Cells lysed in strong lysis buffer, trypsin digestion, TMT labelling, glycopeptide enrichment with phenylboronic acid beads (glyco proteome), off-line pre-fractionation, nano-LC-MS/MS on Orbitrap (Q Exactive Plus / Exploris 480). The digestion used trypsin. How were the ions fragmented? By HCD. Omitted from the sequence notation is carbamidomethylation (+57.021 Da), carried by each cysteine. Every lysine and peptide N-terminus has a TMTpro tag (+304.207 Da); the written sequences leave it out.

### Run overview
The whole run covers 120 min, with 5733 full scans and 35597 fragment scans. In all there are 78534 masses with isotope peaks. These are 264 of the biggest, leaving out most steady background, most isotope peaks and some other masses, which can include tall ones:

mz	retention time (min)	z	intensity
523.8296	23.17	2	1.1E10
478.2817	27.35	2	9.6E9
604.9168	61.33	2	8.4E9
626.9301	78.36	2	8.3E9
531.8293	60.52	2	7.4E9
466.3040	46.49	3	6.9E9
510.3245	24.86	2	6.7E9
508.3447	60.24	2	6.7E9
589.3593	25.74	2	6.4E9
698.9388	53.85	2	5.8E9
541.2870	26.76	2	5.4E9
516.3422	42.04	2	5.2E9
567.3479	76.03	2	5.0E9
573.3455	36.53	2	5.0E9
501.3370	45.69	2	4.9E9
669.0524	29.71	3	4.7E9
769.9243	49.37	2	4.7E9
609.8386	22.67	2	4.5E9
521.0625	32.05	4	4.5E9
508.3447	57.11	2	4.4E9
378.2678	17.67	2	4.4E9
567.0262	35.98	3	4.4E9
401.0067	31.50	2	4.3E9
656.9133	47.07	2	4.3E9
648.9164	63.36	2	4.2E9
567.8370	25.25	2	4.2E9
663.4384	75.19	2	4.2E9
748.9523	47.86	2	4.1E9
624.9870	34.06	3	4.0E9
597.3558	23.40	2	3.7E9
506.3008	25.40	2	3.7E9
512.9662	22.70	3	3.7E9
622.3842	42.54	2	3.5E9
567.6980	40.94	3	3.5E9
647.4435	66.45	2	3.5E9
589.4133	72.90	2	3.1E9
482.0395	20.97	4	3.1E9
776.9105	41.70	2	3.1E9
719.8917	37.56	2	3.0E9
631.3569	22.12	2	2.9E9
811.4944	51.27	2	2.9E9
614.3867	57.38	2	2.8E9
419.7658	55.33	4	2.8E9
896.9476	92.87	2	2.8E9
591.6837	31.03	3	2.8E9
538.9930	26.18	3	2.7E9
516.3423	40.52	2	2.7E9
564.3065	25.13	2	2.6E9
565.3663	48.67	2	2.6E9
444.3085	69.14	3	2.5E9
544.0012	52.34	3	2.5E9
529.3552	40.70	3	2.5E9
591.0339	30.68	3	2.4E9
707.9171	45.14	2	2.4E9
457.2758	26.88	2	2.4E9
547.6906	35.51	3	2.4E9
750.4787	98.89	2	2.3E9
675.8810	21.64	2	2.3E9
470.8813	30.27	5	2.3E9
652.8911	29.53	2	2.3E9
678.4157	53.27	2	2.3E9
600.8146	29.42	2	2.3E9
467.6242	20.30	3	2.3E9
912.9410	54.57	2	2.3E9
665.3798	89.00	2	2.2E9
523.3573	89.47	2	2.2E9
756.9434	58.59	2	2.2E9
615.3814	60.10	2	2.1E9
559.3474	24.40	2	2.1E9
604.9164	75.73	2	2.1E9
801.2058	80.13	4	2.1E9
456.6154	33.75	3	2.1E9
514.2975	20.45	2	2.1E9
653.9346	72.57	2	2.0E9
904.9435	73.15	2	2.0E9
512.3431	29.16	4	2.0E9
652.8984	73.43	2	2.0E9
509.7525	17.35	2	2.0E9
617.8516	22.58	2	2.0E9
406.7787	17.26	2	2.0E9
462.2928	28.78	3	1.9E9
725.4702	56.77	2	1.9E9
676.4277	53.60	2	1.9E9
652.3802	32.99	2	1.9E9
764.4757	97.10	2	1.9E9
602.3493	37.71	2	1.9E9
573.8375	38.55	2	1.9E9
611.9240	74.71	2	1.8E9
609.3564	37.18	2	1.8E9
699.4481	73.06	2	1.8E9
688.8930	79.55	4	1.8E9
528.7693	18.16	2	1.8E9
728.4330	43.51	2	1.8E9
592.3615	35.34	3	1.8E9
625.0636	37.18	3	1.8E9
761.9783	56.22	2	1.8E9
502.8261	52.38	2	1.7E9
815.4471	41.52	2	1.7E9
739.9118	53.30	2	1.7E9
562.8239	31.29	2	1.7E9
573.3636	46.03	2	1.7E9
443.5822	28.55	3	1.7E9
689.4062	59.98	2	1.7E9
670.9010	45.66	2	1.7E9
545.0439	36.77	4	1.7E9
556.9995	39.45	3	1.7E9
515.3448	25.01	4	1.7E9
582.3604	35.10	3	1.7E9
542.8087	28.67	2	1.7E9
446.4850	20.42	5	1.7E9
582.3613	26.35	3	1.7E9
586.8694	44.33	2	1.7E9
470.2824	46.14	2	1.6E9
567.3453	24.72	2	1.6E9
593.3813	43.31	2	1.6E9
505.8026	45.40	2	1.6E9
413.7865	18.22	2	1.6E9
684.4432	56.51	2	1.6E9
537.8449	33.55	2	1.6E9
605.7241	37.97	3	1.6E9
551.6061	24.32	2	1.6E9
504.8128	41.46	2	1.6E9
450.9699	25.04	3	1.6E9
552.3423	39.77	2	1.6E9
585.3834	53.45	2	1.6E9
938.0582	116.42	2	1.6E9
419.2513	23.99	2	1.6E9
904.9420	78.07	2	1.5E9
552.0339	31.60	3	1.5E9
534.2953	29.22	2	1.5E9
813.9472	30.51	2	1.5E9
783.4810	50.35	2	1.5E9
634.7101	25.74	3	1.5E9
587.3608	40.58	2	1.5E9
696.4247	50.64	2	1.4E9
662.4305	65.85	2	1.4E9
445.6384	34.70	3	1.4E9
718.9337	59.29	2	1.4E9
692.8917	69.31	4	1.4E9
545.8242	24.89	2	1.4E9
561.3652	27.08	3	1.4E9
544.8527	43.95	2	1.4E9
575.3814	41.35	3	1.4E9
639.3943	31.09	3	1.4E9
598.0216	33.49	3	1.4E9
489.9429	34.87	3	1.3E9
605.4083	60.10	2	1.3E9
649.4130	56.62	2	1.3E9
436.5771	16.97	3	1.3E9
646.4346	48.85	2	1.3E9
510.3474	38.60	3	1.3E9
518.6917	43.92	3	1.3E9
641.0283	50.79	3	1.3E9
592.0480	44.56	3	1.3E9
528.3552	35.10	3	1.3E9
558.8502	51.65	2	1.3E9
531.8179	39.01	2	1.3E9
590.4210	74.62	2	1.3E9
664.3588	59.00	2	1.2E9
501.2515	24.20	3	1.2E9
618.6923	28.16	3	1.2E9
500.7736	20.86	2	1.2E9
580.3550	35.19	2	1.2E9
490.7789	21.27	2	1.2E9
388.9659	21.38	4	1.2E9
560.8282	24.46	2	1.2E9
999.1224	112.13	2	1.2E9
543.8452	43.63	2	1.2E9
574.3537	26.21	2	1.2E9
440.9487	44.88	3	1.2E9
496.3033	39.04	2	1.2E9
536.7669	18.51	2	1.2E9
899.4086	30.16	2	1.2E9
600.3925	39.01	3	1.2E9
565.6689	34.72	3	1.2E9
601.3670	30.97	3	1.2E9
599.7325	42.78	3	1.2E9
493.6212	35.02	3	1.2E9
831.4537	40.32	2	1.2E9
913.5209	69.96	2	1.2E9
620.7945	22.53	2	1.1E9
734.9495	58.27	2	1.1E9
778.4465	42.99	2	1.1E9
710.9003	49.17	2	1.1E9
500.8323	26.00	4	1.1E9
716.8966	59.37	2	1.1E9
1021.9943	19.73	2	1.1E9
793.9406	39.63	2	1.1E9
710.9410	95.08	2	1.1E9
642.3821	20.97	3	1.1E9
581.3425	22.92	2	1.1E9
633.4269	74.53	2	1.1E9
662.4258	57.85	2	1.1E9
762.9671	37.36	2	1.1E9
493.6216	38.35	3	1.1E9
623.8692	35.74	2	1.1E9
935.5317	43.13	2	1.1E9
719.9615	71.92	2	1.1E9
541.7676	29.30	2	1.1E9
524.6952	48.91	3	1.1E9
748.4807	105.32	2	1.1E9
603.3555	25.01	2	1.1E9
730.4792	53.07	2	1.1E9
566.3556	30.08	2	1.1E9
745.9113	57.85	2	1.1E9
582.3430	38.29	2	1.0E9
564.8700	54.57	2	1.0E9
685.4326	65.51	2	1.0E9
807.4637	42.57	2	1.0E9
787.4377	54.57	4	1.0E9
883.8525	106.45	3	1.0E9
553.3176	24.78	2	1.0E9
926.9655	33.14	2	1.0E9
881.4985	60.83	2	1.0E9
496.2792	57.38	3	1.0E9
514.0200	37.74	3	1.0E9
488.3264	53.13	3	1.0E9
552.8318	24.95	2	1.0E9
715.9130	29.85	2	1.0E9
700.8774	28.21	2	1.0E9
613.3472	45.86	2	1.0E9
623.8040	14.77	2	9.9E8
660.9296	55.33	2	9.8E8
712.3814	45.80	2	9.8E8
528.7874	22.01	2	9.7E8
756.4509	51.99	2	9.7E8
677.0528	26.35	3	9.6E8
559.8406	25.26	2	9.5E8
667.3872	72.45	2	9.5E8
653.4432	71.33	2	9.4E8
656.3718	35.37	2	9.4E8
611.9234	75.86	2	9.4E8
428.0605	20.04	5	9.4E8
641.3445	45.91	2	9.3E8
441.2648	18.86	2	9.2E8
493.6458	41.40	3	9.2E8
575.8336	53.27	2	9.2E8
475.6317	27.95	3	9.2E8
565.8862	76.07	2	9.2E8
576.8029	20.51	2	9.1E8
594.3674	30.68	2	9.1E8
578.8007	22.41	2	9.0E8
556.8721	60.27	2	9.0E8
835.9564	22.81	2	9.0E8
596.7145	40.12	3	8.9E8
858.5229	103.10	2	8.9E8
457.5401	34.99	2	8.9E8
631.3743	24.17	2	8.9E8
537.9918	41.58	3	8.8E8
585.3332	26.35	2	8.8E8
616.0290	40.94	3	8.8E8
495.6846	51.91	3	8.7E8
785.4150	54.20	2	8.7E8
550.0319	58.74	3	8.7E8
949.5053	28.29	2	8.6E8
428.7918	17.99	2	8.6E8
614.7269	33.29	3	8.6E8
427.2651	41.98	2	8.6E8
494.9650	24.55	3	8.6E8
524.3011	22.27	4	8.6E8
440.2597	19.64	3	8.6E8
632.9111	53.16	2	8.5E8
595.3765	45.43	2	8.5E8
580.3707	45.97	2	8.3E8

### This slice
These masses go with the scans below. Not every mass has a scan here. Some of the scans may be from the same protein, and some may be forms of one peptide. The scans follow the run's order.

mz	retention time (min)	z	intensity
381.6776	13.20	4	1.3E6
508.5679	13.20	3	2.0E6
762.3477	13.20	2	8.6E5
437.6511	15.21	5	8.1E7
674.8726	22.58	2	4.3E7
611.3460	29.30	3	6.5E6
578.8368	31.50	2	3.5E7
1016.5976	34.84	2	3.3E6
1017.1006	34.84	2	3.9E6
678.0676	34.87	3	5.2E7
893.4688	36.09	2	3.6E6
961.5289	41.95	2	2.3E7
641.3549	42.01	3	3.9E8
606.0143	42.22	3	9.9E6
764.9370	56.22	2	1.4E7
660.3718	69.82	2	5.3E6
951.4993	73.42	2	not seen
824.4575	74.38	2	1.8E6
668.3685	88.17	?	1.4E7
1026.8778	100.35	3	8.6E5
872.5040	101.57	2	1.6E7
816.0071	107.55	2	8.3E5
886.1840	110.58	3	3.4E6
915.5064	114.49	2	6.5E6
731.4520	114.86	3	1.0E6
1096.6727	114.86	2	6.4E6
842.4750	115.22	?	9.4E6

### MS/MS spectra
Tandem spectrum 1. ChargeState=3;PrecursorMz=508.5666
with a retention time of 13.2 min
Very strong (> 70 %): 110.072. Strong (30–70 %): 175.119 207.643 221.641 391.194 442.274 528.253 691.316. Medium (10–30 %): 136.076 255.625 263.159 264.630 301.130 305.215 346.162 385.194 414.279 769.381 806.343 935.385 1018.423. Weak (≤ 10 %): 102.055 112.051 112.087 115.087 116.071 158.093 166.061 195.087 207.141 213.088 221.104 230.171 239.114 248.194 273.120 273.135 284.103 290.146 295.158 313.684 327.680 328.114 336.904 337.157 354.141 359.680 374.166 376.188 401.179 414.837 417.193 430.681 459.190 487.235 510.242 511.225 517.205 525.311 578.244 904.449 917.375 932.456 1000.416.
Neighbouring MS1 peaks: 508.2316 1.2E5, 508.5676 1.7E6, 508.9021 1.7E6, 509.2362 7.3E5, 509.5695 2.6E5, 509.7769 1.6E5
Fragment annotation: y(1)+ +R = 175.119; y(2)+ +D = 290.146; y(3)+ +T = 391.194; y(4)+ +H = 528.253; y(4)++ = 264.630; y(5)+ +Y = 691.316; y(5)++ = 346.162; y(6)+ +D = 806.343; y(7)+ +E = 935.385; b(1)+ +H = 442.274; b(1)++ = 221.641; b(2)++ +M(+15.99) = 295.158; b(3)++ +E = 359.680; b(4)++ +D = 417.193; y(1)-NH3+ = 158.093; y(2)-NH3+ = 273.120; y(3)-NH3+ = 374.166; y(4)-H2O+ = 510.242; y(4)-NH3+ = 511.225; y(4)-H2O++ = 255.625; y(5)-H2O++ = 337.157; y(7)-H2O+ = 917.375; y(7)-H2O++ = 459.190; y(8)-CH4SO+ = 1018.423; b(2)-CH4SO+ = 525.311; b(4)-CH4SO+ = 769.381; a(1)+ = 414.279; parent-CH4SO+++ = 487.235; internal-HT-H2O = 221.104; internal-HT = 239.114; internal-YH-CO = 273.135; internal-YH = 301.130; internal-HTD = 354.141; internal-DYHT = 517.205; imm(E) = 102.055; imm(H) = 110.072; imm(R-NH3) = 112.087; imm(Y) = 136.076; whole tag = 305.215
Best match: HM(+15.99)EDYHTDR
Confidence: confident, 99%
From: Rho guanine nucleotide exchange factor 7 (ARHGEF7, Q14155)

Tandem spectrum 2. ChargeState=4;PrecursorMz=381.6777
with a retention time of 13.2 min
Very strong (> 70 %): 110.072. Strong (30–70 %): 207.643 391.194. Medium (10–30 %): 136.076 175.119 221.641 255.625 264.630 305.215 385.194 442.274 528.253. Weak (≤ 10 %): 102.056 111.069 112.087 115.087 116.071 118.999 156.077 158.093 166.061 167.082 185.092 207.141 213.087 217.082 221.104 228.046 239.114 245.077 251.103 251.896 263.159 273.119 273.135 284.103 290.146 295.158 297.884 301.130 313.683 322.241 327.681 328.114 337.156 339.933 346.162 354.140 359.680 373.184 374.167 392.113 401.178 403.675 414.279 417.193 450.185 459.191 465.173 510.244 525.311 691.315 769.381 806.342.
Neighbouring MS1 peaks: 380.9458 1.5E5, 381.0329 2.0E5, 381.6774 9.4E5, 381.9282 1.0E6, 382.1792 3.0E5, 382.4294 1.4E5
The same neutral mass as scan 1, at another charge and at about the same time. Recurring here: that scan's y(1)+, y(2)+, y(3)+, y(4)+, y(4)++, y(5)+, y(5)++ and y(6)+.
Fragment annotation: y(1)+ +R = 175.119; y(2)+ +D = 290.146; y(3)+ +T = 391.194; y(4)+ +H = 528.253; y(4)++ = 264.630; y(5)+ +Y = 691.315; y(5)++ = 346.162; y(6)+ +D = 806.342; y(6)++ = 403.675; b(1)+ +H = 442.274; b(1)++ = 221.641; b(2)++ +M(+15.99) = 295.158; b(3)++ +E = 359.680; b(4)++ +D = 417.193; y(1)-NH3+ = 158.093; y(2)-NH3+ = 273.119; y(3)-H2O+ = 373.184; y(3)-NH3+ = 374.167; y(4)-H2O+ = 510.244; y(4)-H2O++ = 255.625; y(5)-H2O++ = 337.156; y(7)-H2O++ = 459.191; b(2)-CH4SO+ = 525.311; b(4)-CH4SO+ = 769.381; a(1)+ = 414.279; internal-TD = 217.082; internal-HT-H2O = 221.104; internal-HT = 239.114; internal-ED = 245.077; internal-YH-CO = 273.135; internal-YH = 301.130; internal-HTD = 354.140; internal-M(+15.99)ED = 392.113; imm(E) = 102.056; imm(H) = 110.072; imm(R-NH3) = 112.087; imm(Y) = 136.076; whole tag = 305.215
Best match: HM(+15.99)EDYHTDR
Confidence: confident, 99%
From: Rho guanine nucleotide exchange factor 7 (ARHGEF7, Q14155)

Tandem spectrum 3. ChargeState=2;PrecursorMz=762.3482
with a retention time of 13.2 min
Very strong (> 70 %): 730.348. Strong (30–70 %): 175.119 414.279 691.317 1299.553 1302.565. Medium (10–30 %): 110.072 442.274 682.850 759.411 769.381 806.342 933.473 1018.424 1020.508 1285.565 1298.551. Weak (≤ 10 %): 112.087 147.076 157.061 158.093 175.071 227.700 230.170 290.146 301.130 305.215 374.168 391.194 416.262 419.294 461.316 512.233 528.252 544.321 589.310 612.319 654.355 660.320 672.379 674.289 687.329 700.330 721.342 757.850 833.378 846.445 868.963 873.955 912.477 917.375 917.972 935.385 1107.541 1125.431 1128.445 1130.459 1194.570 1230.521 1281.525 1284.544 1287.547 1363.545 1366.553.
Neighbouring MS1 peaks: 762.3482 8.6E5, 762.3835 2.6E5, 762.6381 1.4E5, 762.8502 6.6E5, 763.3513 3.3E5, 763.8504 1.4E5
Same neutral mass as scan 2, at another charge and at about the same time. The peaks in common include scan 2's b(1)+, y(1)+, y(2)+, y(3)+, y(4)+, y(5)+ and y(6)+.
Fragment annotation: y(1)+ +R = 175.119; y(2)+ +D = 290.146; y(3)+ +T = 391.194; y(4)+ +H = 528.252; y(5)+ +Y = 691.317; y(6)+ +D = 806.342; y(7)+ +E = 935.385; b(1)+ +H = 442.274; b(2)+ +M(+15.99) = 589.310; b(4)+ +ED = 833.378; y(1)-NH3+ = 158.093; y(3)-NH3+ = 374.168; y(5)-NH3+ = 674.289; y(7)-H2O+ = 917.375; y(8)-CH4SO+ = 1018.424; b(3)-CH4SO+ = 654.355; b(4)-CH4SO+ = 769.381; a(1)+ = 414.279; parent-CH4SO++ = 730.348; imm(H) = 110.072; imm(R-NH3) = 112.087; whole tag = 305.215
Best match: HM(+15.99)EDYHTDR
Confidence: confident, 99%
From: Rho guanine nucleotide exchange factor 7 (ARHGEF7, Q14155)

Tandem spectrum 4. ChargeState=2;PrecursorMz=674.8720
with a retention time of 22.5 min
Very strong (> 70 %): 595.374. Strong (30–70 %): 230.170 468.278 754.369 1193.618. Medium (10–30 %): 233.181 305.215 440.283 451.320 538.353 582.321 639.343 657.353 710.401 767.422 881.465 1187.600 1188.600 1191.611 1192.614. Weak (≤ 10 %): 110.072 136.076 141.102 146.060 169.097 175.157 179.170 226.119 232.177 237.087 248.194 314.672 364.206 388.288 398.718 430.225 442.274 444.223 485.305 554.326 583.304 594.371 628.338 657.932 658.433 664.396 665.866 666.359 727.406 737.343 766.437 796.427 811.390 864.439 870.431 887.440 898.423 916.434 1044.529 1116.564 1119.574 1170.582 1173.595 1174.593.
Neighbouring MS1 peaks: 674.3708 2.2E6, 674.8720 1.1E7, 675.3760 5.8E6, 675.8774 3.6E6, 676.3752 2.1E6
Fragment annotation: y(1)+ +K = 451.320; y(2)+ +S = 538.353; y(3)+ +G = 595.374; y(4)+ +N(+0.98) = 710.401; y(5)+ +G = 767.422; y(6)+ +N = 881.465; b(1)+ +Y = 468.278; b(2)+ +N = 582.321; b(3)+ +G = 639.343; b(4)+ +N(+0.98) = 754.369; b(5)+ +G = 811.390; b(6)+ +S = 898.423; y(6)-NH3+ = 864.439; b(4)-NH3+ = 737.343; a(1)+ = 440.283; a(2)+ = 554.326; a(6)+ = 870.431; parent-H2O++ = 665.866; parent-NH3++ = 666.359; imm(Y) = 136.076; whole tag = 305.215
Best match: YNGN(+0.98)GSK
Confidence: confident, 99%
From: Superkiller complex protein 8 (SKIC8, Q9GZS3)

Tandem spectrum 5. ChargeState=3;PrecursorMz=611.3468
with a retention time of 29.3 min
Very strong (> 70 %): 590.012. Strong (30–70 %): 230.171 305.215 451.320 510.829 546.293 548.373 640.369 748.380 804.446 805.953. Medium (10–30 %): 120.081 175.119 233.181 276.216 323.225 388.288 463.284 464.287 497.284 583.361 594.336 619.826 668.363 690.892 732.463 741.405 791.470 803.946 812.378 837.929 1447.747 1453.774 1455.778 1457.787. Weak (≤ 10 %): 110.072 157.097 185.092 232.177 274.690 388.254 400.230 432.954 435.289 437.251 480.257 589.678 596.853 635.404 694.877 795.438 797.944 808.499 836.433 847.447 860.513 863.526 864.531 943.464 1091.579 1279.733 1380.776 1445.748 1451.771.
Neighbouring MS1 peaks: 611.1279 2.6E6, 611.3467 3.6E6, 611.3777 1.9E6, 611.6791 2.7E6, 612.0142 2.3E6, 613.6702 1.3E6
Fragment annotation: y(1)+ +K = 451.320; y(4)+ +SNR = 808.499; y(6)++ +VL = 510.829; y(8)++ +GD = 596.853; y(9)+ +S = 1279.733; y(9)++ = 640.369; y(10)+ +T = 1380.776; y(10)++ = 690.892; b(5)+ = 812.378; y(4)-NH3+ = 791.470; b(5)-CH4SO+ = 748.380; b(6)-CH4SO+ = 847.447; parent-CH4SO+++ = 590.012; whole tag = 305.215
Best match: M(+15.99)TSGDVLSNRK
Confidence: confident, 99%
From: Golgi-resident adenosine 3',5'-bisphosphate 3'-phosphatase (BPNT2, Q9NX62)

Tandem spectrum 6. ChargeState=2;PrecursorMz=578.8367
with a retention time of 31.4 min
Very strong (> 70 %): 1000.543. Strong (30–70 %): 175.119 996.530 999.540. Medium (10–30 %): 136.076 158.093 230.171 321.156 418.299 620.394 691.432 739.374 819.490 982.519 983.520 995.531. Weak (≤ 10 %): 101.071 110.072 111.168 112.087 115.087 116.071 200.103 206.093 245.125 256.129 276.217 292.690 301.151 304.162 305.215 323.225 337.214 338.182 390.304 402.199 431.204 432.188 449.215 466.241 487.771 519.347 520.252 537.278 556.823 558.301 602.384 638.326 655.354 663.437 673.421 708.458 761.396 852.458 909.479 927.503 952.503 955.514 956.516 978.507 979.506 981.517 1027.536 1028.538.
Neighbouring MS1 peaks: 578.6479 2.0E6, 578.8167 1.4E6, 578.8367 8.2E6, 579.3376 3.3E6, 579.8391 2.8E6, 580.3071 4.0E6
Fragment annotation: y(1)+ +R = 175.119; y(2)+ +Y = 338.182; y(3)+ +Q = 466.241; y(4)+ +A = 537.278; y(5)+ +T = 638.326; y(6)+ +T = 739.374; b(1)+ +L = 418.299; b(2)+ +T = 519.347; b(3)+ +T = 620.394; b(4)+ +A = 691.432; b(5)+ +Q = 819.490; y(1)-NH3+ = 158.093; y(2)-NH3+ = 321.156; y(3)-NH3+ = 449.215; y(4)-NH3+ = 520.252; b(3)-H2O+ = 602.384; b(4)-H2O+ = 673.421; a(1)+ = 390.304; a(4)+ = 663.437; internal-TAQ = 301.151; internal-TTAQ = 402.199; imm(Q) = 101.071; imm(R-NH3) = 112.087; imm(Y) = 136.076; whole tag = 305.215
Best match: LTTAQYR
Confidence: confident, 99%
From: Isoform 2 of Prolyl 4-hydroxylase subunit alpha-1 (P4HA1, P13674-2) (or a close relative)

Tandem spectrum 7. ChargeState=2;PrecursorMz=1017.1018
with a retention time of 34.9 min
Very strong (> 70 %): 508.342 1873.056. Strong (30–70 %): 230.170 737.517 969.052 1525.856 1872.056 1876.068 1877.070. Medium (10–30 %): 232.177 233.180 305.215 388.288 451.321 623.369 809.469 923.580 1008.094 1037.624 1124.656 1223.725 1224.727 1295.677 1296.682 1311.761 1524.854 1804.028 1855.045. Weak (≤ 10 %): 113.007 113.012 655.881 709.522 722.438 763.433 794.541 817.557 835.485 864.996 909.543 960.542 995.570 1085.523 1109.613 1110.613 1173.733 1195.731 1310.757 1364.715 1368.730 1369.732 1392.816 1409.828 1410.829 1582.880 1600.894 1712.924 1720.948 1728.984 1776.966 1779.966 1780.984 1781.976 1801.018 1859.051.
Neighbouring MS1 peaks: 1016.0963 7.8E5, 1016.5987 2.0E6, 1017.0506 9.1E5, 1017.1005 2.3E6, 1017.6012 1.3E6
Fragment annotation: y(1)+ +K = 451.321; y(2)+ +G = 508.342; y(3)+ +D = 623.369; y(4)+ +V = 722.438; y(5)+ +S = 809.469; y(7)+ +SV = 995.570; y(8)+ +N = 1109.613; y(10)+ +GE = 1295.677; b(1)+ +K = 737.517; b(2)+ +G = 794.541; b(3)+ +E = 923.580; b(4)+ +N = 1037.624; b(5)+ +S = 1124.656; b(6)+ +V = 1223.725; b(7)+ +S = 1310.757; b(7)++ = 655.881; b(8)+ +V = 1409.828; b(9)+ +D = 1524.854; a(1)+ = 709.522; a(6)+ = 1195.731; whole tag = 305.215; y(8)+ isotope = 1110.613; b(6)+ isotope = 1224.727; y(10)+ isotope = 1296.682; b(7)+ isotope = 1311.761; b(8)+ isotope = 1410.829; b(9)+ isotope = 1525.856
Best match: KGENSVSVDGK at M+1
Confidence: confident, 99%
From: AP-3 complex subunit delta-1 (AP3D1, O14617)

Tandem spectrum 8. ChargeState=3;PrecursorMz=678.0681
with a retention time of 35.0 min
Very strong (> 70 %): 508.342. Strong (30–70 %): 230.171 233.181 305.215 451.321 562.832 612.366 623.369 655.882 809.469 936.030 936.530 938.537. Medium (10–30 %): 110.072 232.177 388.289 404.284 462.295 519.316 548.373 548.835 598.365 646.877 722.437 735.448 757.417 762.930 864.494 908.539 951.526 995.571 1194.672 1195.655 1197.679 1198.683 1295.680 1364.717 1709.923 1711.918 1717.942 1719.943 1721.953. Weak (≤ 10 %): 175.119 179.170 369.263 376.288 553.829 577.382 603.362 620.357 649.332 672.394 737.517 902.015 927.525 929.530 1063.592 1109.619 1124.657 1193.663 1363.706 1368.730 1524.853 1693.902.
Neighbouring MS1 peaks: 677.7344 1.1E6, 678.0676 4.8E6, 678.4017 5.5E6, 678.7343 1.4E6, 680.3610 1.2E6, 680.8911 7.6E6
Fragment annotation: y(1)+ +K = 451.321; y(2)+ +G = 508.342; y(3)+ +D = 623.369; y(4)+ +V = 722.437; y(5)+ +S = 809.469; y(6)+ +V = 908.539; y(7)+ +S = 995.571; y(8)+ +N = 1109.619; y(10)+ +GE = 1295.680; b(1)+ +K = 737.517; b(1)++ = 369.263; b(3)++ +GE = 462.295; b(4)++ +N = 519.316; b(5)+ +S = 1124.657; b(5)++ = 562.832; b(6)++ +V = 612.366; b(7)++ +S = 655.882; b(9)+ +VD = 1524.853; b(9)++ = 762.930; b(5)-H2O++ = 553.829; b(6)-H2O++ = 603.362; b(7)-H2O++ = 646.877; parent-NH3+++ = 672.394; whole tag = 305.215
Best match: KGENSVSVDGK
Confidence: confident, 99%
From: AP-3 complex subunit delta-1 (AP3D1, O14617)

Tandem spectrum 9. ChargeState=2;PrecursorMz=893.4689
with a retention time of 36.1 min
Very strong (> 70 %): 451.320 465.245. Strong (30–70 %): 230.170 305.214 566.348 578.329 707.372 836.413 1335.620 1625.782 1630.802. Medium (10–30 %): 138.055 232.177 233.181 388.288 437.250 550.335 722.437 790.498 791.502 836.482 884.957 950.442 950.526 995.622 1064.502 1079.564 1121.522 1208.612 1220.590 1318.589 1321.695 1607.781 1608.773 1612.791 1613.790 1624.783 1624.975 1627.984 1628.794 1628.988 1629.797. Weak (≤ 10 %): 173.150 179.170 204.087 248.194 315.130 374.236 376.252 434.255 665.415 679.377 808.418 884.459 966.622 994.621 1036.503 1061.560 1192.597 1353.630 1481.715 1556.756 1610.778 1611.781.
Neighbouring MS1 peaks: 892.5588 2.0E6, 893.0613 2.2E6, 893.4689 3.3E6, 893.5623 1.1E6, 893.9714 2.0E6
Fragment annotation: y(1)+ +K = 451.320; y(2)+ +D = 566.348; y(3)+ +V = 665.415; y(4)+ +G = 722.437; y(5)+ +N = 836.482; y(6)+ +N = 950.526; y(7)+ +E = 1079.564; y(8)+ +E = 1208.612; y(9)+ +L = 1321.695; b(1)+ +C = 465.245; b(2)+ +L = 578.329; b(3)+ +E = 707.372; b(4)+ +E = 836.413; b(6)+ +NN = 1064.502; b(7)+ +G = 1121.522; b(8)+ +V = 1220.590; b(9)+ +D = 1335.620; y(7)-H2O+ = 1061.560; b(9)-NH3+ = 1318.589; a(1)+ = 437.250; a(2)+ = 550.335; a(3)+ = 679.377; a(4)+ = 808.418; a(6)+ = 1036.503; a(8)+ = 1192.597; parent-H2O++ = 884.459; parent-NH3++ = 884.957; whole tag = 305.214
Best match: CLEENNGVDK
Confidence: possible, 50%
Next best: CIEENNGVDK (possible, 50%)
From: Excitatory amino acid transporter 1 (SLC1A3, P43003) (or a close relative)

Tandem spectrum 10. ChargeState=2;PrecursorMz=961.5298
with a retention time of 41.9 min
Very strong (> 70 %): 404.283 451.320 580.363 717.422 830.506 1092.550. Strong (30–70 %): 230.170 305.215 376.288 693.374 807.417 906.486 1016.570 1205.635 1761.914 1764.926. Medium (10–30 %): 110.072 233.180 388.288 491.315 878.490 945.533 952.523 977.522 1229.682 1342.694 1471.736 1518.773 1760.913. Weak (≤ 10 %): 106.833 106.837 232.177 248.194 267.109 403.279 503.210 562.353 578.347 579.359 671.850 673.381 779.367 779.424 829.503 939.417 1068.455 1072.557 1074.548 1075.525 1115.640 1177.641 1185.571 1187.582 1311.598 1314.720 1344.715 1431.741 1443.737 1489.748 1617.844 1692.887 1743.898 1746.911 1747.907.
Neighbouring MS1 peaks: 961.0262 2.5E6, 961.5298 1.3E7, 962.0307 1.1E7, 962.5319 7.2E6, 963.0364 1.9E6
Fragment annotation: y(1)+ +K = 451.320; y(2)+ +E = 580.363; y(3)+ +H = 717.422; y(4)+ +L = 830.506; y(5)+ +D = 945.533; y(6)+ +A = 1016.570; y(7)+ +V = 1115.640; y(8)+ +N = 1229.682; y(9)+ +D = 1344.715; y(10)+ +S = 1431.741; y(11)+ +S = 1518.773; b(1)+ +V = 404.283; b(2)+ +S = 491.315; b(3)+ +S = 578.347; b(4)+ +D = 693.374; b(5)+ +N = 807.417; b(6)+ +V = 906.486; b(7)+ +A = 977.522; b(8)+ +D = 1092.550; b(9)+ +L = 1205.635; b(10)+ +H = 1342.694; b(10)++ = 671.850; b(11)+ +E = 1471.736; y(2)-H2O+ = 562.353; b(8)-H2O+ = 1074.548; b(8)-NH3+ = 1075.525; a(1)+ = 376.288; a(5)+ = 779.424; a(6)+ = 878.490; a(9)+ = 1177.641; a(11)+ = 1443.737; parent-H2O++ = 952.523; internal-HE = 267.109; imm(H) = 110.072; whole tag = 305.215
Best match: VSSDNVADLHEK
Confidence: confident, 99%
From: Proteasome subunit beta type-5 (PSMB5, P28074)

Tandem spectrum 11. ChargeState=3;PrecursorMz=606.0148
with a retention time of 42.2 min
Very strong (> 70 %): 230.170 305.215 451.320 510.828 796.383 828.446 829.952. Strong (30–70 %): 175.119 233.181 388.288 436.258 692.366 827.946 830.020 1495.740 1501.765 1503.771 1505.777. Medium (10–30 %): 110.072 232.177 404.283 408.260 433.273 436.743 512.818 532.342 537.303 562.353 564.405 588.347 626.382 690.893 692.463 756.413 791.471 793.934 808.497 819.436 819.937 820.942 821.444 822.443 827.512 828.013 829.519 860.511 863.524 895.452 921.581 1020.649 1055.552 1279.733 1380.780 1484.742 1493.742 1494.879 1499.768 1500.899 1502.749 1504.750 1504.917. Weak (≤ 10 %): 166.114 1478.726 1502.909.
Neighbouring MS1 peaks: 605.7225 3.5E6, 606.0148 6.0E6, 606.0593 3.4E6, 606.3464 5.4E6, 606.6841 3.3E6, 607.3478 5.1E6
Relative to scan 5, the neutral mass is about 16.00 Da lighter. Recurring here: scan 5's y(1)+, y(4)+, y(6)++, y(9)+, y(10)+ and y(10)++. Shifted by that mass: scan 5's b(5)+ to 796.383.
Fragment annotation: y(1)+ +K = 451.320; y(4)+ +SNR = 808.497; y(5)+ +L = 921.581; y(6)+ +V = 1020.649; y(6)++ = 510.828; y(9)+ +SGD = 1279.733; y(10)+ +T = 1380.780; y(10)++ = 690.893; b(1)+ +M = 436.258; b(2)+ +T = 537.303; b(5)+ +SGD = 796.383; b(6)+ +V = 895.452; y(4)-NH3+ = 791.471; a(1)+ = 408.260; whole tag = 305.215
Best match: MTSGDVLSNRK
Confidence: confident, 99%
From: Golgi-resident adenosine 3',5'-bisphosphate 3'-phosphatase (BPNT2, Q9NX62)

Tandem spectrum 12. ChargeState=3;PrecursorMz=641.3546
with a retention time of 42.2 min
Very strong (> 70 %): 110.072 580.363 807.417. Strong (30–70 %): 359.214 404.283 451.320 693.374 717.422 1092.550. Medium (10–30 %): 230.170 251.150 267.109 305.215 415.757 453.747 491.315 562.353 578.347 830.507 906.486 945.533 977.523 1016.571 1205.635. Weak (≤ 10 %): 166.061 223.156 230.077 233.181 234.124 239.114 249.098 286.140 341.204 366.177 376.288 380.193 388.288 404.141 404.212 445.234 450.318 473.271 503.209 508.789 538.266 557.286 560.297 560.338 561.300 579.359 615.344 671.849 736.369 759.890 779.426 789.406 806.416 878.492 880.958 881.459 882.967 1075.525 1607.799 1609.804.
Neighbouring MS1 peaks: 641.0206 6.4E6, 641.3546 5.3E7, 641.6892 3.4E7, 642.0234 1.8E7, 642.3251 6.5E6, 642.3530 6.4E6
Same neutral mass as scan 10, in a different charge state and at about the same time. The peaks in common include scan 10's b(9)+, b(10)++, y(1)+, y(2)+, y(3)+, y(4)+, y(5)+ and y(6)+.
Fragment annotation: y(1)+ +K = 451.320; y(2)+ +E = 580.363; y(3)+ +H = 717.422; y(3)++ = 359.214; y(4)+ +L = 830.507; y(4)++ = 415.757; y(5)+ +D = 945.533; y(5)++ = 473.271; y(6)+ +A = 1016.571; y(6)++ = 508.789; y(8)++ +NV = 615.344; y(11)++ +SSD = 759.890; b(1)+ +V = 404.283; b(2)+ +S = 491.315; b(3)+ +S = 578.347; b(4)+ +D = 693.374; b(5)+ +N = 807.417; b(6)+ +V = 906.486; b(7)+ +A = 977.523; b(8)+ +D = 1092.550; b(9)+ +L = 1205.635; b(10)++ +H = 671.849; b(11)++ +E = 736.369; y(2)-H2O+ = 562.353; b(3)-H2O+ = 560.338; b(5)-H2O+ = 789.406; b(8)-NH3+ = 1075.525; a(1)+ = 376.288; a(5)+ = 779.426; a(6)+ = 878.492; internal-LH-CO = 223.156; internal-DN = 230.077; internal-HE-CO = 239.114; internal-HE-H2O = 249.098; internal-LH = 251.150; internal-HE = 267.109; internal-VAD = 286.140; internal-DLH = 366.177; internal-LHE = 380.193; internal-SSDN = 404.141; imm(H) = 110.072; whole tag = 305.215
Best match: VSSDNVADLHEK
Confidence: confident, 99%
From: Proteasome subunit beta type-5 (PSMB5, P28074)

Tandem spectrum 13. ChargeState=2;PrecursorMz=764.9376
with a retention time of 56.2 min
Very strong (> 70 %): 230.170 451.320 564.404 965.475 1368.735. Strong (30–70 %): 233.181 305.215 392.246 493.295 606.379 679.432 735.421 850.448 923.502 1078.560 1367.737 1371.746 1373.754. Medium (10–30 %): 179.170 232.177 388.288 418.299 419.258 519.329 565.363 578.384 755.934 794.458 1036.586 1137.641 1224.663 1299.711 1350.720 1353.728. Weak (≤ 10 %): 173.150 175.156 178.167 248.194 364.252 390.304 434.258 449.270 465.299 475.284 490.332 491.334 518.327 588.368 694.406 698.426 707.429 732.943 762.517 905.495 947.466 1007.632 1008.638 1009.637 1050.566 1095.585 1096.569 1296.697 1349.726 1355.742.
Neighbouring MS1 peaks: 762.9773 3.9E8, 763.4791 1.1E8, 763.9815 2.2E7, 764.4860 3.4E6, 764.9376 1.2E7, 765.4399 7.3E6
Fragment annotation: y(1)+ +K = 451.320; y(2)+ +L = 564.404; y(3)+ +D = 679.432; y(4)+ +D = 794.458; y(5)+ +E = 923.502; y(6)+ +I = 1036.586; y(7)+ +T = 1137.641; b(1)+ +S = 392.246; b(2)+ +T = 493.295; b(3)+ +I = 606.379; b(4)+ +E = 735.421; b(5)+ +D = 850.448; b(6)+ +D = 965.475; b(7)+ +L = 1078.560; y(5)-H2O+ = 905.495; b(2)-H2O+ = 475.284; b(3)-H2O+ = 588.368; b(6)-H2O+ = 947.466; a(1)+ = 364.252; a(2)+ = 465.299; a(3)+ = 578.384; a(4)+ = 707.429; a(7)+ = 1050.566; parent-H2O++ = 755.934; whole tag = 305.215
Best match: STIEDDLK
Confidence: confident, 99%
From: Signal-induced proliferation-associated 1-like protein 3 (SIPA1L3, O60292)

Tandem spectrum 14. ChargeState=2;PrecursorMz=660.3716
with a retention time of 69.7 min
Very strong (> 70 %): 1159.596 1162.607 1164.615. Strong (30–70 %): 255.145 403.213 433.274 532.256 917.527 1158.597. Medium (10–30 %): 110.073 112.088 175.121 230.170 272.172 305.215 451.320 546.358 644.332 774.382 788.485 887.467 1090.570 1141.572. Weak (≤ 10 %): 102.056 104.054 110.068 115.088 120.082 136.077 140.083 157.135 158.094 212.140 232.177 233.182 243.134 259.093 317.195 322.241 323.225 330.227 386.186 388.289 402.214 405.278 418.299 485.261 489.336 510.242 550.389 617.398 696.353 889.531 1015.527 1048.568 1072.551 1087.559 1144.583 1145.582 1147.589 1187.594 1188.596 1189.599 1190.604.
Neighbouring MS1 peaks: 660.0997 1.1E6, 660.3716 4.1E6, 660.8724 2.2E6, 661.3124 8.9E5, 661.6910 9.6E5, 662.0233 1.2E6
Fragment annotation: y(1)+ +R = 175.121; y(2)+ +P = 272.172; y(3)+ +M = 403.213; y(4)+ +E = 532.256; y(6)+ +LE = 774.382; y(7)+ +L = 887.467; b(1)+ +Q = 433.274; b(2)+ +L = 546.358; b(4)+ +LE = 788.485; b(5)+ +E = 917.527; b(6)+ +M = 1048.568; y(1)-NH3+ = 158.094; y(2)-NH3+ = 255.145; y(3)-NH3+ = 386.186; a(1)+ = 405.278; a(5)+ = 889.531; internal-LLEE = 485.261; imm(E) = 102.056; imm(M) = 104.054; imm(R-NH3) = 112.088; whole tag = 305.215
Best match: QLLEEMPR
Confidence: confident, 99%
From: Bridging integrator 3 (BIN3, Q9NQY0)

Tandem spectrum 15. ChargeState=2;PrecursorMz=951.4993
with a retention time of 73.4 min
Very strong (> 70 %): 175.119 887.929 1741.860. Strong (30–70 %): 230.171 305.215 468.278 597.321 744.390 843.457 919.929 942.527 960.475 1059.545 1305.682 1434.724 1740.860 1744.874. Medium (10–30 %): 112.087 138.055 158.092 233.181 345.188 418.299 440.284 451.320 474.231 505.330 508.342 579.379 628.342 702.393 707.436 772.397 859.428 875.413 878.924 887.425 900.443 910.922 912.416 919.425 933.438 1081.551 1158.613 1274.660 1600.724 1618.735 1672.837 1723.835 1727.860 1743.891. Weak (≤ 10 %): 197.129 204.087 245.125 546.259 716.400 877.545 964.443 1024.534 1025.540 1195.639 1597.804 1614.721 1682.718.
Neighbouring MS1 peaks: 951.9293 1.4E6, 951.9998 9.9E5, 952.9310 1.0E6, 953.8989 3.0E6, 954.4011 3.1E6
Fragment annotation: y(1)+ +R = 175.119; y(6)+ = 628.342; y(8)+ +GS = 772.397; y(9)+ +S = 859.428; y(10)+ +T = 960.475; y(11)+ +V = 1059.545; y(12)+ +V = 1158.613; y(13)+ +F = 1305.682; y(14)+ +E = 1434.724; b(1)+ +Y = 468.278; b(2)+ +E = 597.321; b(3)+ +F = 744.390; b(4)+ +V = 843.457; b(5)+ +V = 942.527; b(9)+ = 1274.660; y(1)-NH3+ = 158.092; a(1)+ = 440.284; a(3)+ = 716.400; imm(R-NH3) = 112.087; whole tag = 305.215
Best match: YEFVVTSGSPVAADR
Confidence: confident, 99%
From: Folliculin (FLCN, Q8NFG4)

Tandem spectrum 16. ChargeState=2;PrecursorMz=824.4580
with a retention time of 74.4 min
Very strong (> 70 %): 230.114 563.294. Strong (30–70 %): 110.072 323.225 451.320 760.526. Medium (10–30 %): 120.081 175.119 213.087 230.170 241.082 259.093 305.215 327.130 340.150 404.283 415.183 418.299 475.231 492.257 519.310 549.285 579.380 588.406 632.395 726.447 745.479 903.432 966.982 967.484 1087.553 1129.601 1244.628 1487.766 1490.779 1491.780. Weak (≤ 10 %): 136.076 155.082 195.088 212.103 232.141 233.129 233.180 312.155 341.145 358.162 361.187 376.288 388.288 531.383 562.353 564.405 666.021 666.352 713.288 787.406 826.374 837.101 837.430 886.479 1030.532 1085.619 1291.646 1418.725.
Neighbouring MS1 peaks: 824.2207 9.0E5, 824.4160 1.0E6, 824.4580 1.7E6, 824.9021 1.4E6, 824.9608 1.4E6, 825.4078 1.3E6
Fragment annotation: y(1)+ +R = 175.119; y(4)+ +PGY = 492.257; y(5)+ +A = 563.294; y(8)+ +PQD = 903.432; y(10)+ +LL = 1129.601; y(11)+ +D = 1244.628; b(1)+ +V = 404.283; b(2)+ +D = 519.310; b(3)+ +L = 632.395; b(4)+ +L = 745.479; b(7)+ +PQD = 1085.619; y(4)-NH3+ = 475.231; a(1)+ = 376.288; internal-PQD = 341.145; imm(Y) = 136.076; whole tag = 305.215
Best match: VDLLPQDAPGYR
Confidence: confident, 99%
From: Nitric oxide-associated protein 1 (NOA1, Q8NC60)

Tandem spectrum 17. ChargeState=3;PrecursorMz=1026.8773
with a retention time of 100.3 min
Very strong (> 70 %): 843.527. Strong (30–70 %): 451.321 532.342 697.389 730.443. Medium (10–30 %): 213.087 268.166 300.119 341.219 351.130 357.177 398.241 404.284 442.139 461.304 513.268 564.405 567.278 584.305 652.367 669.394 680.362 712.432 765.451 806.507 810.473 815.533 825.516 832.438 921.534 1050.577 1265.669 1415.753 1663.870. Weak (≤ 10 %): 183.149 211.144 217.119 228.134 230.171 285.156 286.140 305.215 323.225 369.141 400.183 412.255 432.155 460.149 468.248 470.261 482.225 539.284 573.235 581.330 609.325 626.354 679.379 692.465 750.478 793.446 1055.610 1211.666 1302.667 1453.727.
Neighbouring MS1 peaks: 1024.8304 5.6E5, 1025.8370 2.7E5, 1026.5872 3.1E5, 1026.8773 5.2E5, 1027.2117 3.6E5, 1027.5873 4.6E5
Fragment annotation: y(1)+ +K = 451.321; y(2)+ +L = 564.405; y(3)+ +Q = 692.465; y(4)+ +N = 806.507; y(5)+ +D = 921.534; y(6)+ +E = 1050.577; y(8)+ +SQ = 1265.669; y(10)+ +GM = 1453.727; y(12)+ +PL = 1663.870; y(12)++ = 832.438; b(1)+ +V = 404.284; b(2)+ +G = 461.304; b(3)+ +A = 532.342; b(5)+ +PT = 730.443; b(6)+ +I = 843.527; b(8)+ +PD = 1055.610; b(10)+ +SC = 1302.667; b(11)+ +L = 1415.753; b(5)-H2O+ = 712.432; b(6)-H2O+ = 825.516; a(6)+ = 815.533; internal-IP-CO = 183.149; internal-IP = 211.144; internal-PD = 213.087; internal-PLG = 268.166; internal-PDS = 300.119; internal-PDSC = 460.149; internal-PDSCL = 573.235; whole tag = 305.215
Best match: VGAPTIPDSCLPLGMSQEDNQLK
Confidence: confident, 99%
From: Polyribonucleotide 5'-hydroxyl-kinase Clp1 (CLP1, Q92989)

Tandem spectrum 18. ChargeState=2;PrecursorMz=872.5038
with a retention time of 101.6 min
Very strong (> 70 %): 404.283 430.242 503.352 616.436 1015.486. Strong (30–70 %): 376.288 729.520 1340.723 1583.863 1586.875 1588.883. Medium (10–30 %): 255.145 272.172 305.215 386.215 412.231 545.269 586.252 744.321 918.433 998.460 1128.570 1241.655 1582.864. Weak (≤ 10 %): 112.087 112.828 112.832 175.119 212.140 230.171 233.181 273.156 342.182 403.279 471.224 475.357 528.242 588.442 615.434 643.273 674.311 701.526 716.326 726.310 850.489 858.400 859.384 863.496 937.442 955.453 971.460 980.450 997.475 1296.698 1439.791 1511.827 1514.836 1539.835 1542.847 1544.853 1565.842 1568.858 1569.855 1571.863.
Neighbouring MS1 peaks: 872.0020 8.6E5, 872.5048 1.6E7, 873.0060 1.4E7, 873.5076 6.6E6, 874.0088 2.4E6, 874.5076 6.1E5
Fragment annotation: y(1)+ +R = 175.119; y(2)+ +P = 272.172; y(4)+ +GT = 430.242; y(5)+ +D = 545.269; y(6)+ +E = 674.311; y(8)+ +PF = 918.433; y(9)+ +P = 1015.486; y(10)+ +I = 1128.570; y(11)+ +I = 1241.655; y(12)+ +V = 1340.723; b(1)+ +V = 404.283; b(2)+ +V = 503.352; b(3)+ +I = 616.436; b(4)+ +I = 729.520; y(2)-NH3+ = 255.145; y(4)-H2O+ = 412.231; y(5)-NH3+ = 528.242; y(9)-H2O+ = 997.475; y(9)-NH3+ = 998.460; a(1)+ = 376.288; a(2)+ = 475.357; a(3)+ = 588.442; a(4)+ = 701.526; parent-H2O++ = 863.496; internal-PPF = 342.182; internal-PPFE = 471.224; internal-PPFED = 586.252; internal-PPFEDG = 643.273; imm(R-NH3) = 112.087; whole tag = 305.215
Best match: VVIIPPFEDGTPR
Confidence: confident, 99%
From: Signal-induced proliferation-associated 1-like protein 3 (SIPA1L3, O60292)

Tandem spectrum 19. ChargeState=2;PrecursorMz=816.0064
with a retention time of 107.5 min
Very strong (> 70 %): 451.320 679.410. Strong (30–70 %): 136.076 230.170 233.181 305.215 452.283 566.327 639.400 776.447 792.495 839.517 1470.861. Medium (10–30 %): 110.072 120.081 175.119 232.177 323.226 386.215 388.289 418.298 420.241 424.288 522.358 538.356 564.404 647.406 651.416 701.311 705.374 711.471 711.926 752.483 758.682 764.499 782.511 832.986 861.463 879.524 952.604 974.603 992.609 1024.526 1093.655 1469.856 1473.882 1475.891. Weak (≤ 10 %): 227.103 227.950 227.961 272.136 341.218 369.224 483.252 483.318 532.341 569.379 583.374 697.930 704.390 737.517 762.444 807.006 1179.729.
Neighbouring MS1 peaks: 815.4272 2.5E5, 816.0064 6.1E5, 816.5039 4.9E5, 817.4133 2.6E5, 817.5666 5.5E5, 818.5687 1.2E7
Fragment annotation: y(1)+ +K = 451.320; y(2)+ +S = 538.356; y(3)+ +T = 639.400; y(4)+ +L = 752.483; y(5)+ +S = 839.517; y(6)+ +I = 952.604; y(8)+ +NL = 1179.729; b(1)+ +F = 452.283; b(2)+ +N = 566.327; b(3)+ +L = 679.410; b(4)+ +I = 792.495; b(5)+ +S = 879.524; b(6)+ +L = 992.609; b(7)+ +T = 1093.655; b(6)-H2O+ = 974.603; a(1)+ = 424.288; a(3)+ = 651.416; a(4)+ = 764.499; parent-H2O++ = 807.006; internal-NLI = 341.218; imm(F) = 120.081; whole tag = 305.215
Best match: FNLISLTSK
Confidence: confident, 99%
From: Signal-induced proliferation-associated 1-like protein 3 (SIPA1L3, O60292)

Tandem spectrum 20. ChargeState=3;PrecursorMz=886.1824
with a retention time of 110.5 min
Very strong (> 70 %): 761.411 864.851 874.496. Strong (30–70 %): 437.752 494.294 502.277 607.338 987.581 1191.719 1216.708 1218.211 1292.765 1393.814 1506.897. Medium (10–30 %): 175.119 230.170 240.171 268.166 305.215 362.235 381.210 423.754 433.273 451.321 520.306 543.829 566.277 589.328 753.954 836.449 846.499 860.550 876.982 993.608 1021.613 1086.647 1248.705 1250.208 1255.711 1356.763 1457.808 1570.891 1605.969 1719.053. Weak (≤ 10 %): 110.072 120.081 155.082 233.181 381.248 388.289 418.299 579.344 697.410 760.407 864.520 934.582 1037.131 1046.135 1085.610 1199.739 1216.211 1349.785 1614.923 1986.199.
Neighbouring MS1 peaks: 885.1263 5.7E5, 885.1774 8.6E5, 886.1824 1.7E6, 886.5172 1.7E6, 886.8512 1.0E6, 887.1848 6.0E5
Fragment annotation: y(1)+ +R = 175.119; y(4)+ +PFM(+15.99) = 566.277; y(6)+ +SK = 1085.610; y(8)+ +GL = 1255.711; y(9)+ +T = 1356.763; y(10)+ +T = 1457.808; y(11)+ +L = 1570.891; b(1)+ +G = 362.235; b(2)+ +A = 433.273; b(3)+ +S = 520.306; b(4)+ +S = 607.338; b(6)+ +PG = 761.411; b(7)+ +I = 874.496; b(8)+ +L = 987.581; b(9)+ +V = 1086.647; b(10)+ +L = 1199.739; b(16)++ = 1046.135; y(4)-CH4SO+ = 502.277; y(5)-CH4SO+ = 934.582; y(6)-CH4SO+ = 1021.613; y(8)-CH4SO+ = 1191.719; y(9)-CH4SO+ = 1292.765; y(10)-CH4SO+ = 1393.814; y(11)-CH4SO+ = 1506.897; y(12)-CH4SO+ = 1605.969; y(13)-CH4SO+ = 1719.053; y(16)-CH4SO+ = 1986.199; b(4)-H2O+ = 589.328; b(16)-H2O++ = 1037.131; a(4)+ = 579.344; a(7)+ = 846.499; parent-CH4SO+++ = 864.851; internal-PGI = 268.166; internal-PGIL = 381.248; imm(F) = 120.081; whole tag = 305.215
Best match: GASSPGILVLTTGLSKPFM(+15.99)R
Confidence: confident, 99%
From: Rho guanine nucleotide exchange factor 7 (ARHGEF7, Q14155)

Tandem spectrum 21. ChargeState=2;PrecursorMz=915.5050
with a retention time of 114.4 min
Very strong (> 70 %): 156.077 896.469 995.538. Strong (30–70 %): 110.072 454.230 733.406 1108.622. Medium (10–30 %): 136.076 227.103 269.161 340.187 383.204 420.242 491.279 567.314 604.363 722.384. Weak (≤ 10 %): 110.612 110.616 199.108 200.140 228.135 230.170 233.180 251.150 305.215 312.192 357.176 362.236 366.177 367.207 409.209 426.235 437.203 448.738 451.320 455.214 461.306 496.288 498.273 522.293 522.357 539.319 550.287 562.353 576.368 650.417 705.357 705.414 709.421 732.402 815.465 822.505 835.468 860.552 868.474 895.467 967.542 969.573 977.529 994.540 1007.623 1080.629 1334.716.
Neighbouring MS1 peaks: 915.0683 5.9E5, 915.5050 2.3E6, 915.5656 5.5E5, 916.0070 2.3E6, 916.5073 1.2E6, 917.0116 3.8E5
Fragment annotation: y(1)+ +H = 156.077; y(2)+ +I = 269.161; y(3)+ +N = 383.204; y(4)+ +L = 496.288; y(6)+ +PE = 722.384; y(7)+ +I = 835.468; b(1)+ +D = 420.242; b(2)+ +A = 491.279; b(3)+ +L = 604.363; b(4)+ +E = 733.406; b(5)+ +Y = 896.469; b(6)+ +V = 995.538; b(7)+ +I = 1108.622; b(9)+ +PE = 1334.716; y(2)-H2O+ = 251.150; y(3)-NH3+ = 366.177; y(6)-NH3+ = 705.357; b(6)-H2O+ = 977.529; a(3)+ = 576.368; a(4)+ = 705.414; a(5)+ = 868.474; a(6)+ = 967.542; a(7)+ = 1080.629; internal-PE-CO = 199.108; internal-LN-CO = 200.140; internal-PE = 227.103; internal-LN = 228.135; internal-IPE = 340.187; internal-ELN = 357.176; internal-PELN = 454.230; internal-PELNI = 567.314; imm(H) = 110.072; imm(Y) = 136.076; whole tag = 305.215
Best match: DALEYVIPELNIH
Confidence: confident, 99%
From: Signal-induced proliferation-associated 1-like protein 3 (SIPA1L3, O60292)

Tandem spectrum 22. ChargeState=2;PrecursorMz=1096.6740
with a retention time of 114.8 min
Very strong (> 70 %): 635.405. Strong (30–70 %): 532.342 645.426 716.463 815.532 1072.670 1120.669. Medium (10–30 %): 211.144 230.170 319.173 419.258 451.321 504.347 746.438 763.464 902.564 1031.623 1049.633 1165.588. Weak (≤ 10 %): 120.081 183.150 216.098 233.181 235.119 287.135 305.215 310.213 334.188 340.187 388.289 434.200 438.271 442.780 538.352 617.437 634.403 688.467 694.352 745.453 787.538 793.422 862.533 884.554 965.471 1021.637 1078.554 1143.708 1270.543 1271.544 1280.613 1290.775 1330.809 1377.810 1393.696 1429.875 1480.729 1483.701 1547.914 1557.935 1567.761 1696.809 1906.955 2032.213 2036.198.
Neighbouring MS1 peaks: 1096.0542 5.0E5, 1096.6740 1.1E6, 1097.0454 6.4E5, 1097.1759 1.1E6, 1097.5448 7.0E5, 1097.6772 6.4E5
Fragment annotation: y(1)+ +K = 451.321; y(2)+ +S = 538.352; y(3)+ +P = 635.405; y(4)+ +Q = 763.464; y(5)+ +V = 862.533; y(7)+ +PL = 1072.670; y(8)+ +A = 1143.708; y(9)+ +F = 1290.775; y(10)+ +S = 1377.810; y(12)+ +AV = 1547.914; b(1)+ +N = 419.258; b(2)+ +I = 532.342; b(3)+ +L = 645.426; b(4)+ +A = 716.463; b(5)+ +V = 815.532; b(6)+ +S = 902.564; b(7)+ +F = 1049.633; b(8)+ +A = 1120.669; b(10)+ +PL = 1330.809; b(11)+ +V = 1429.875; b(12)+ +Q = 1557.935; y(4)-H2O+ = 745.453; y(4)-NH3+ = 746.438; b(6)-H2O+ = 884.554; b(7)-H2O+ = 1031.623; a(2)+ = 504.347; a(3)+ = 617.437; a(4)+ = 688.467; a(5)+ = 787.538; a(7)+ = 1021.637; internal-PL-CO = 183.150; internal-PL = 211.144; internal-PLV = 310.213; internal-PLVQ = 438.271; imm(F) = 120.081; whole tag = 305.215
Best match: NILAVSFAPLVQPSK
Confidence: confident, 99%
From: Protein-L-isoaspartate O-methyltransferase domain-containing protein 1 (PCMTD1, Q96MG8)

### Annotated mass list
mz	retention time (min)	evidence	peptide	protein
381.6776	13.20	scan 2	HM(+15.99)EDYHTDR	ARHGEF7
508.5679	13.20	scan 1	HM(+15.99)EDYHTDR	ARHGEF7
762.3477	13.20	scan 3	HM(+15.99)EDYHTDR	ARHGEF7
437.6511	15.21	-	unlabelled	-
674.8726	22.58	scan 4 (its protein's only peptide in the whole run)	YNGN(+0.98)GSK	SKIC8 (rests on one peptide)
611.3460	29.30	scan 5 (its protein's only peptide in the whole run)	M(+15.99)TSGDVLSNRK	BPNT2 (rests on one peptide)
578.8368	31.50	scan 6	LTTAQYR	P4HA1 (or a close relative)
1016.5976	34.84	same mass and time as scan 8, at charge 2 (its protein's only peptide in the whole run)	KGENSVSVDGK	AP3D1 (rests on one peptide)
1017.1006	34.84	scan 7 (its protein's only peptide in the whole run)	KGENSVSVDGK at M+1	AP3D1 (rests on one peptide)
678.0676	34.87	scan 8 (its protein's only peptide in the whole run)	KGENSVSVDGK	AP3D1 (rests on one peptide)
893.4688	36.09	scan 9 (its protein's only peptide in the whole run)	CLEENNGVDK (I or L uncertain)	SLC1A3 (or a close relative) (rests on one peptide)
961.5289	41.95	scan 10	VSSDNVADLHEK	PSMB5
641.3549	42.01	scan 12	VSSDNVADLHEK	PSMB5
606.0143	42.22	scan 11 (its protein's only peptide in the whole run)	MTSGDVLSNRK	BPNT2 (rests on one peptide)
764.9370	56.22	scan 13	STIEDDLK	SIPA1L3
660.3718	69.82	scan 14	QLLEEMPR	BIN3
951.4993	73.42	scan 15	YEFVVTSGSPVAADR	FLCN
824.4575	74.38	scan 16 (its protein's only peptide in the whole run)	VDLLPQDAPGYR	NOA1 (rests on one peptide)
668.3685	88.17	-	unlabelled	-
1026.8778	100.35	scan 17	VGAPTIPDSCLPLGMSQEDNQLK	CLP1
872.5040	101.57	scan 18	VVIIPPFEDGTPR	SIPA1L3
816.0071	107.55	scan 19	FNLISLTSK	SIPA1L3
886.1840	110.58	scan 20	GASSPGILVLTTGLSKPFM(+15.99)R	ARHGEF7
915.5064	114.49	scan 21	DALEYVIPELNIH	SIPA1L3
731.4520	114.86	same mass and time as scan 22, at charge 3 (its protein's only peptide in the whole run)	NILAVSFAPLVQPSK	PCMTD1 (rests on one peptide)
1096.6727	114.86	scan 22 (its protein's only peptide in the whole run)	NILAVSFAPLVQPSK	PCMTD1 (rests on one peptide)
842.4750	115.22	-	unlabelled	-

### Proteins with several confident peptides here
- Scans 1, 2, 3 and 20: 2 peptides of Rho guanine nucleotide exchange factor 7 (ARHGEF7, Q14155). These scans cover residues 390-409 and 423-431 of its 803 residues.
- Scans 13, 18, 19 and 21: 4 peptides of Signal-induced proliferation-associated 1-like protein 3 (SIPA1L3, O60292). These scans cover residues 584-596, 844-852, 1035-1047 and 1508-1515 of its 1781 residues.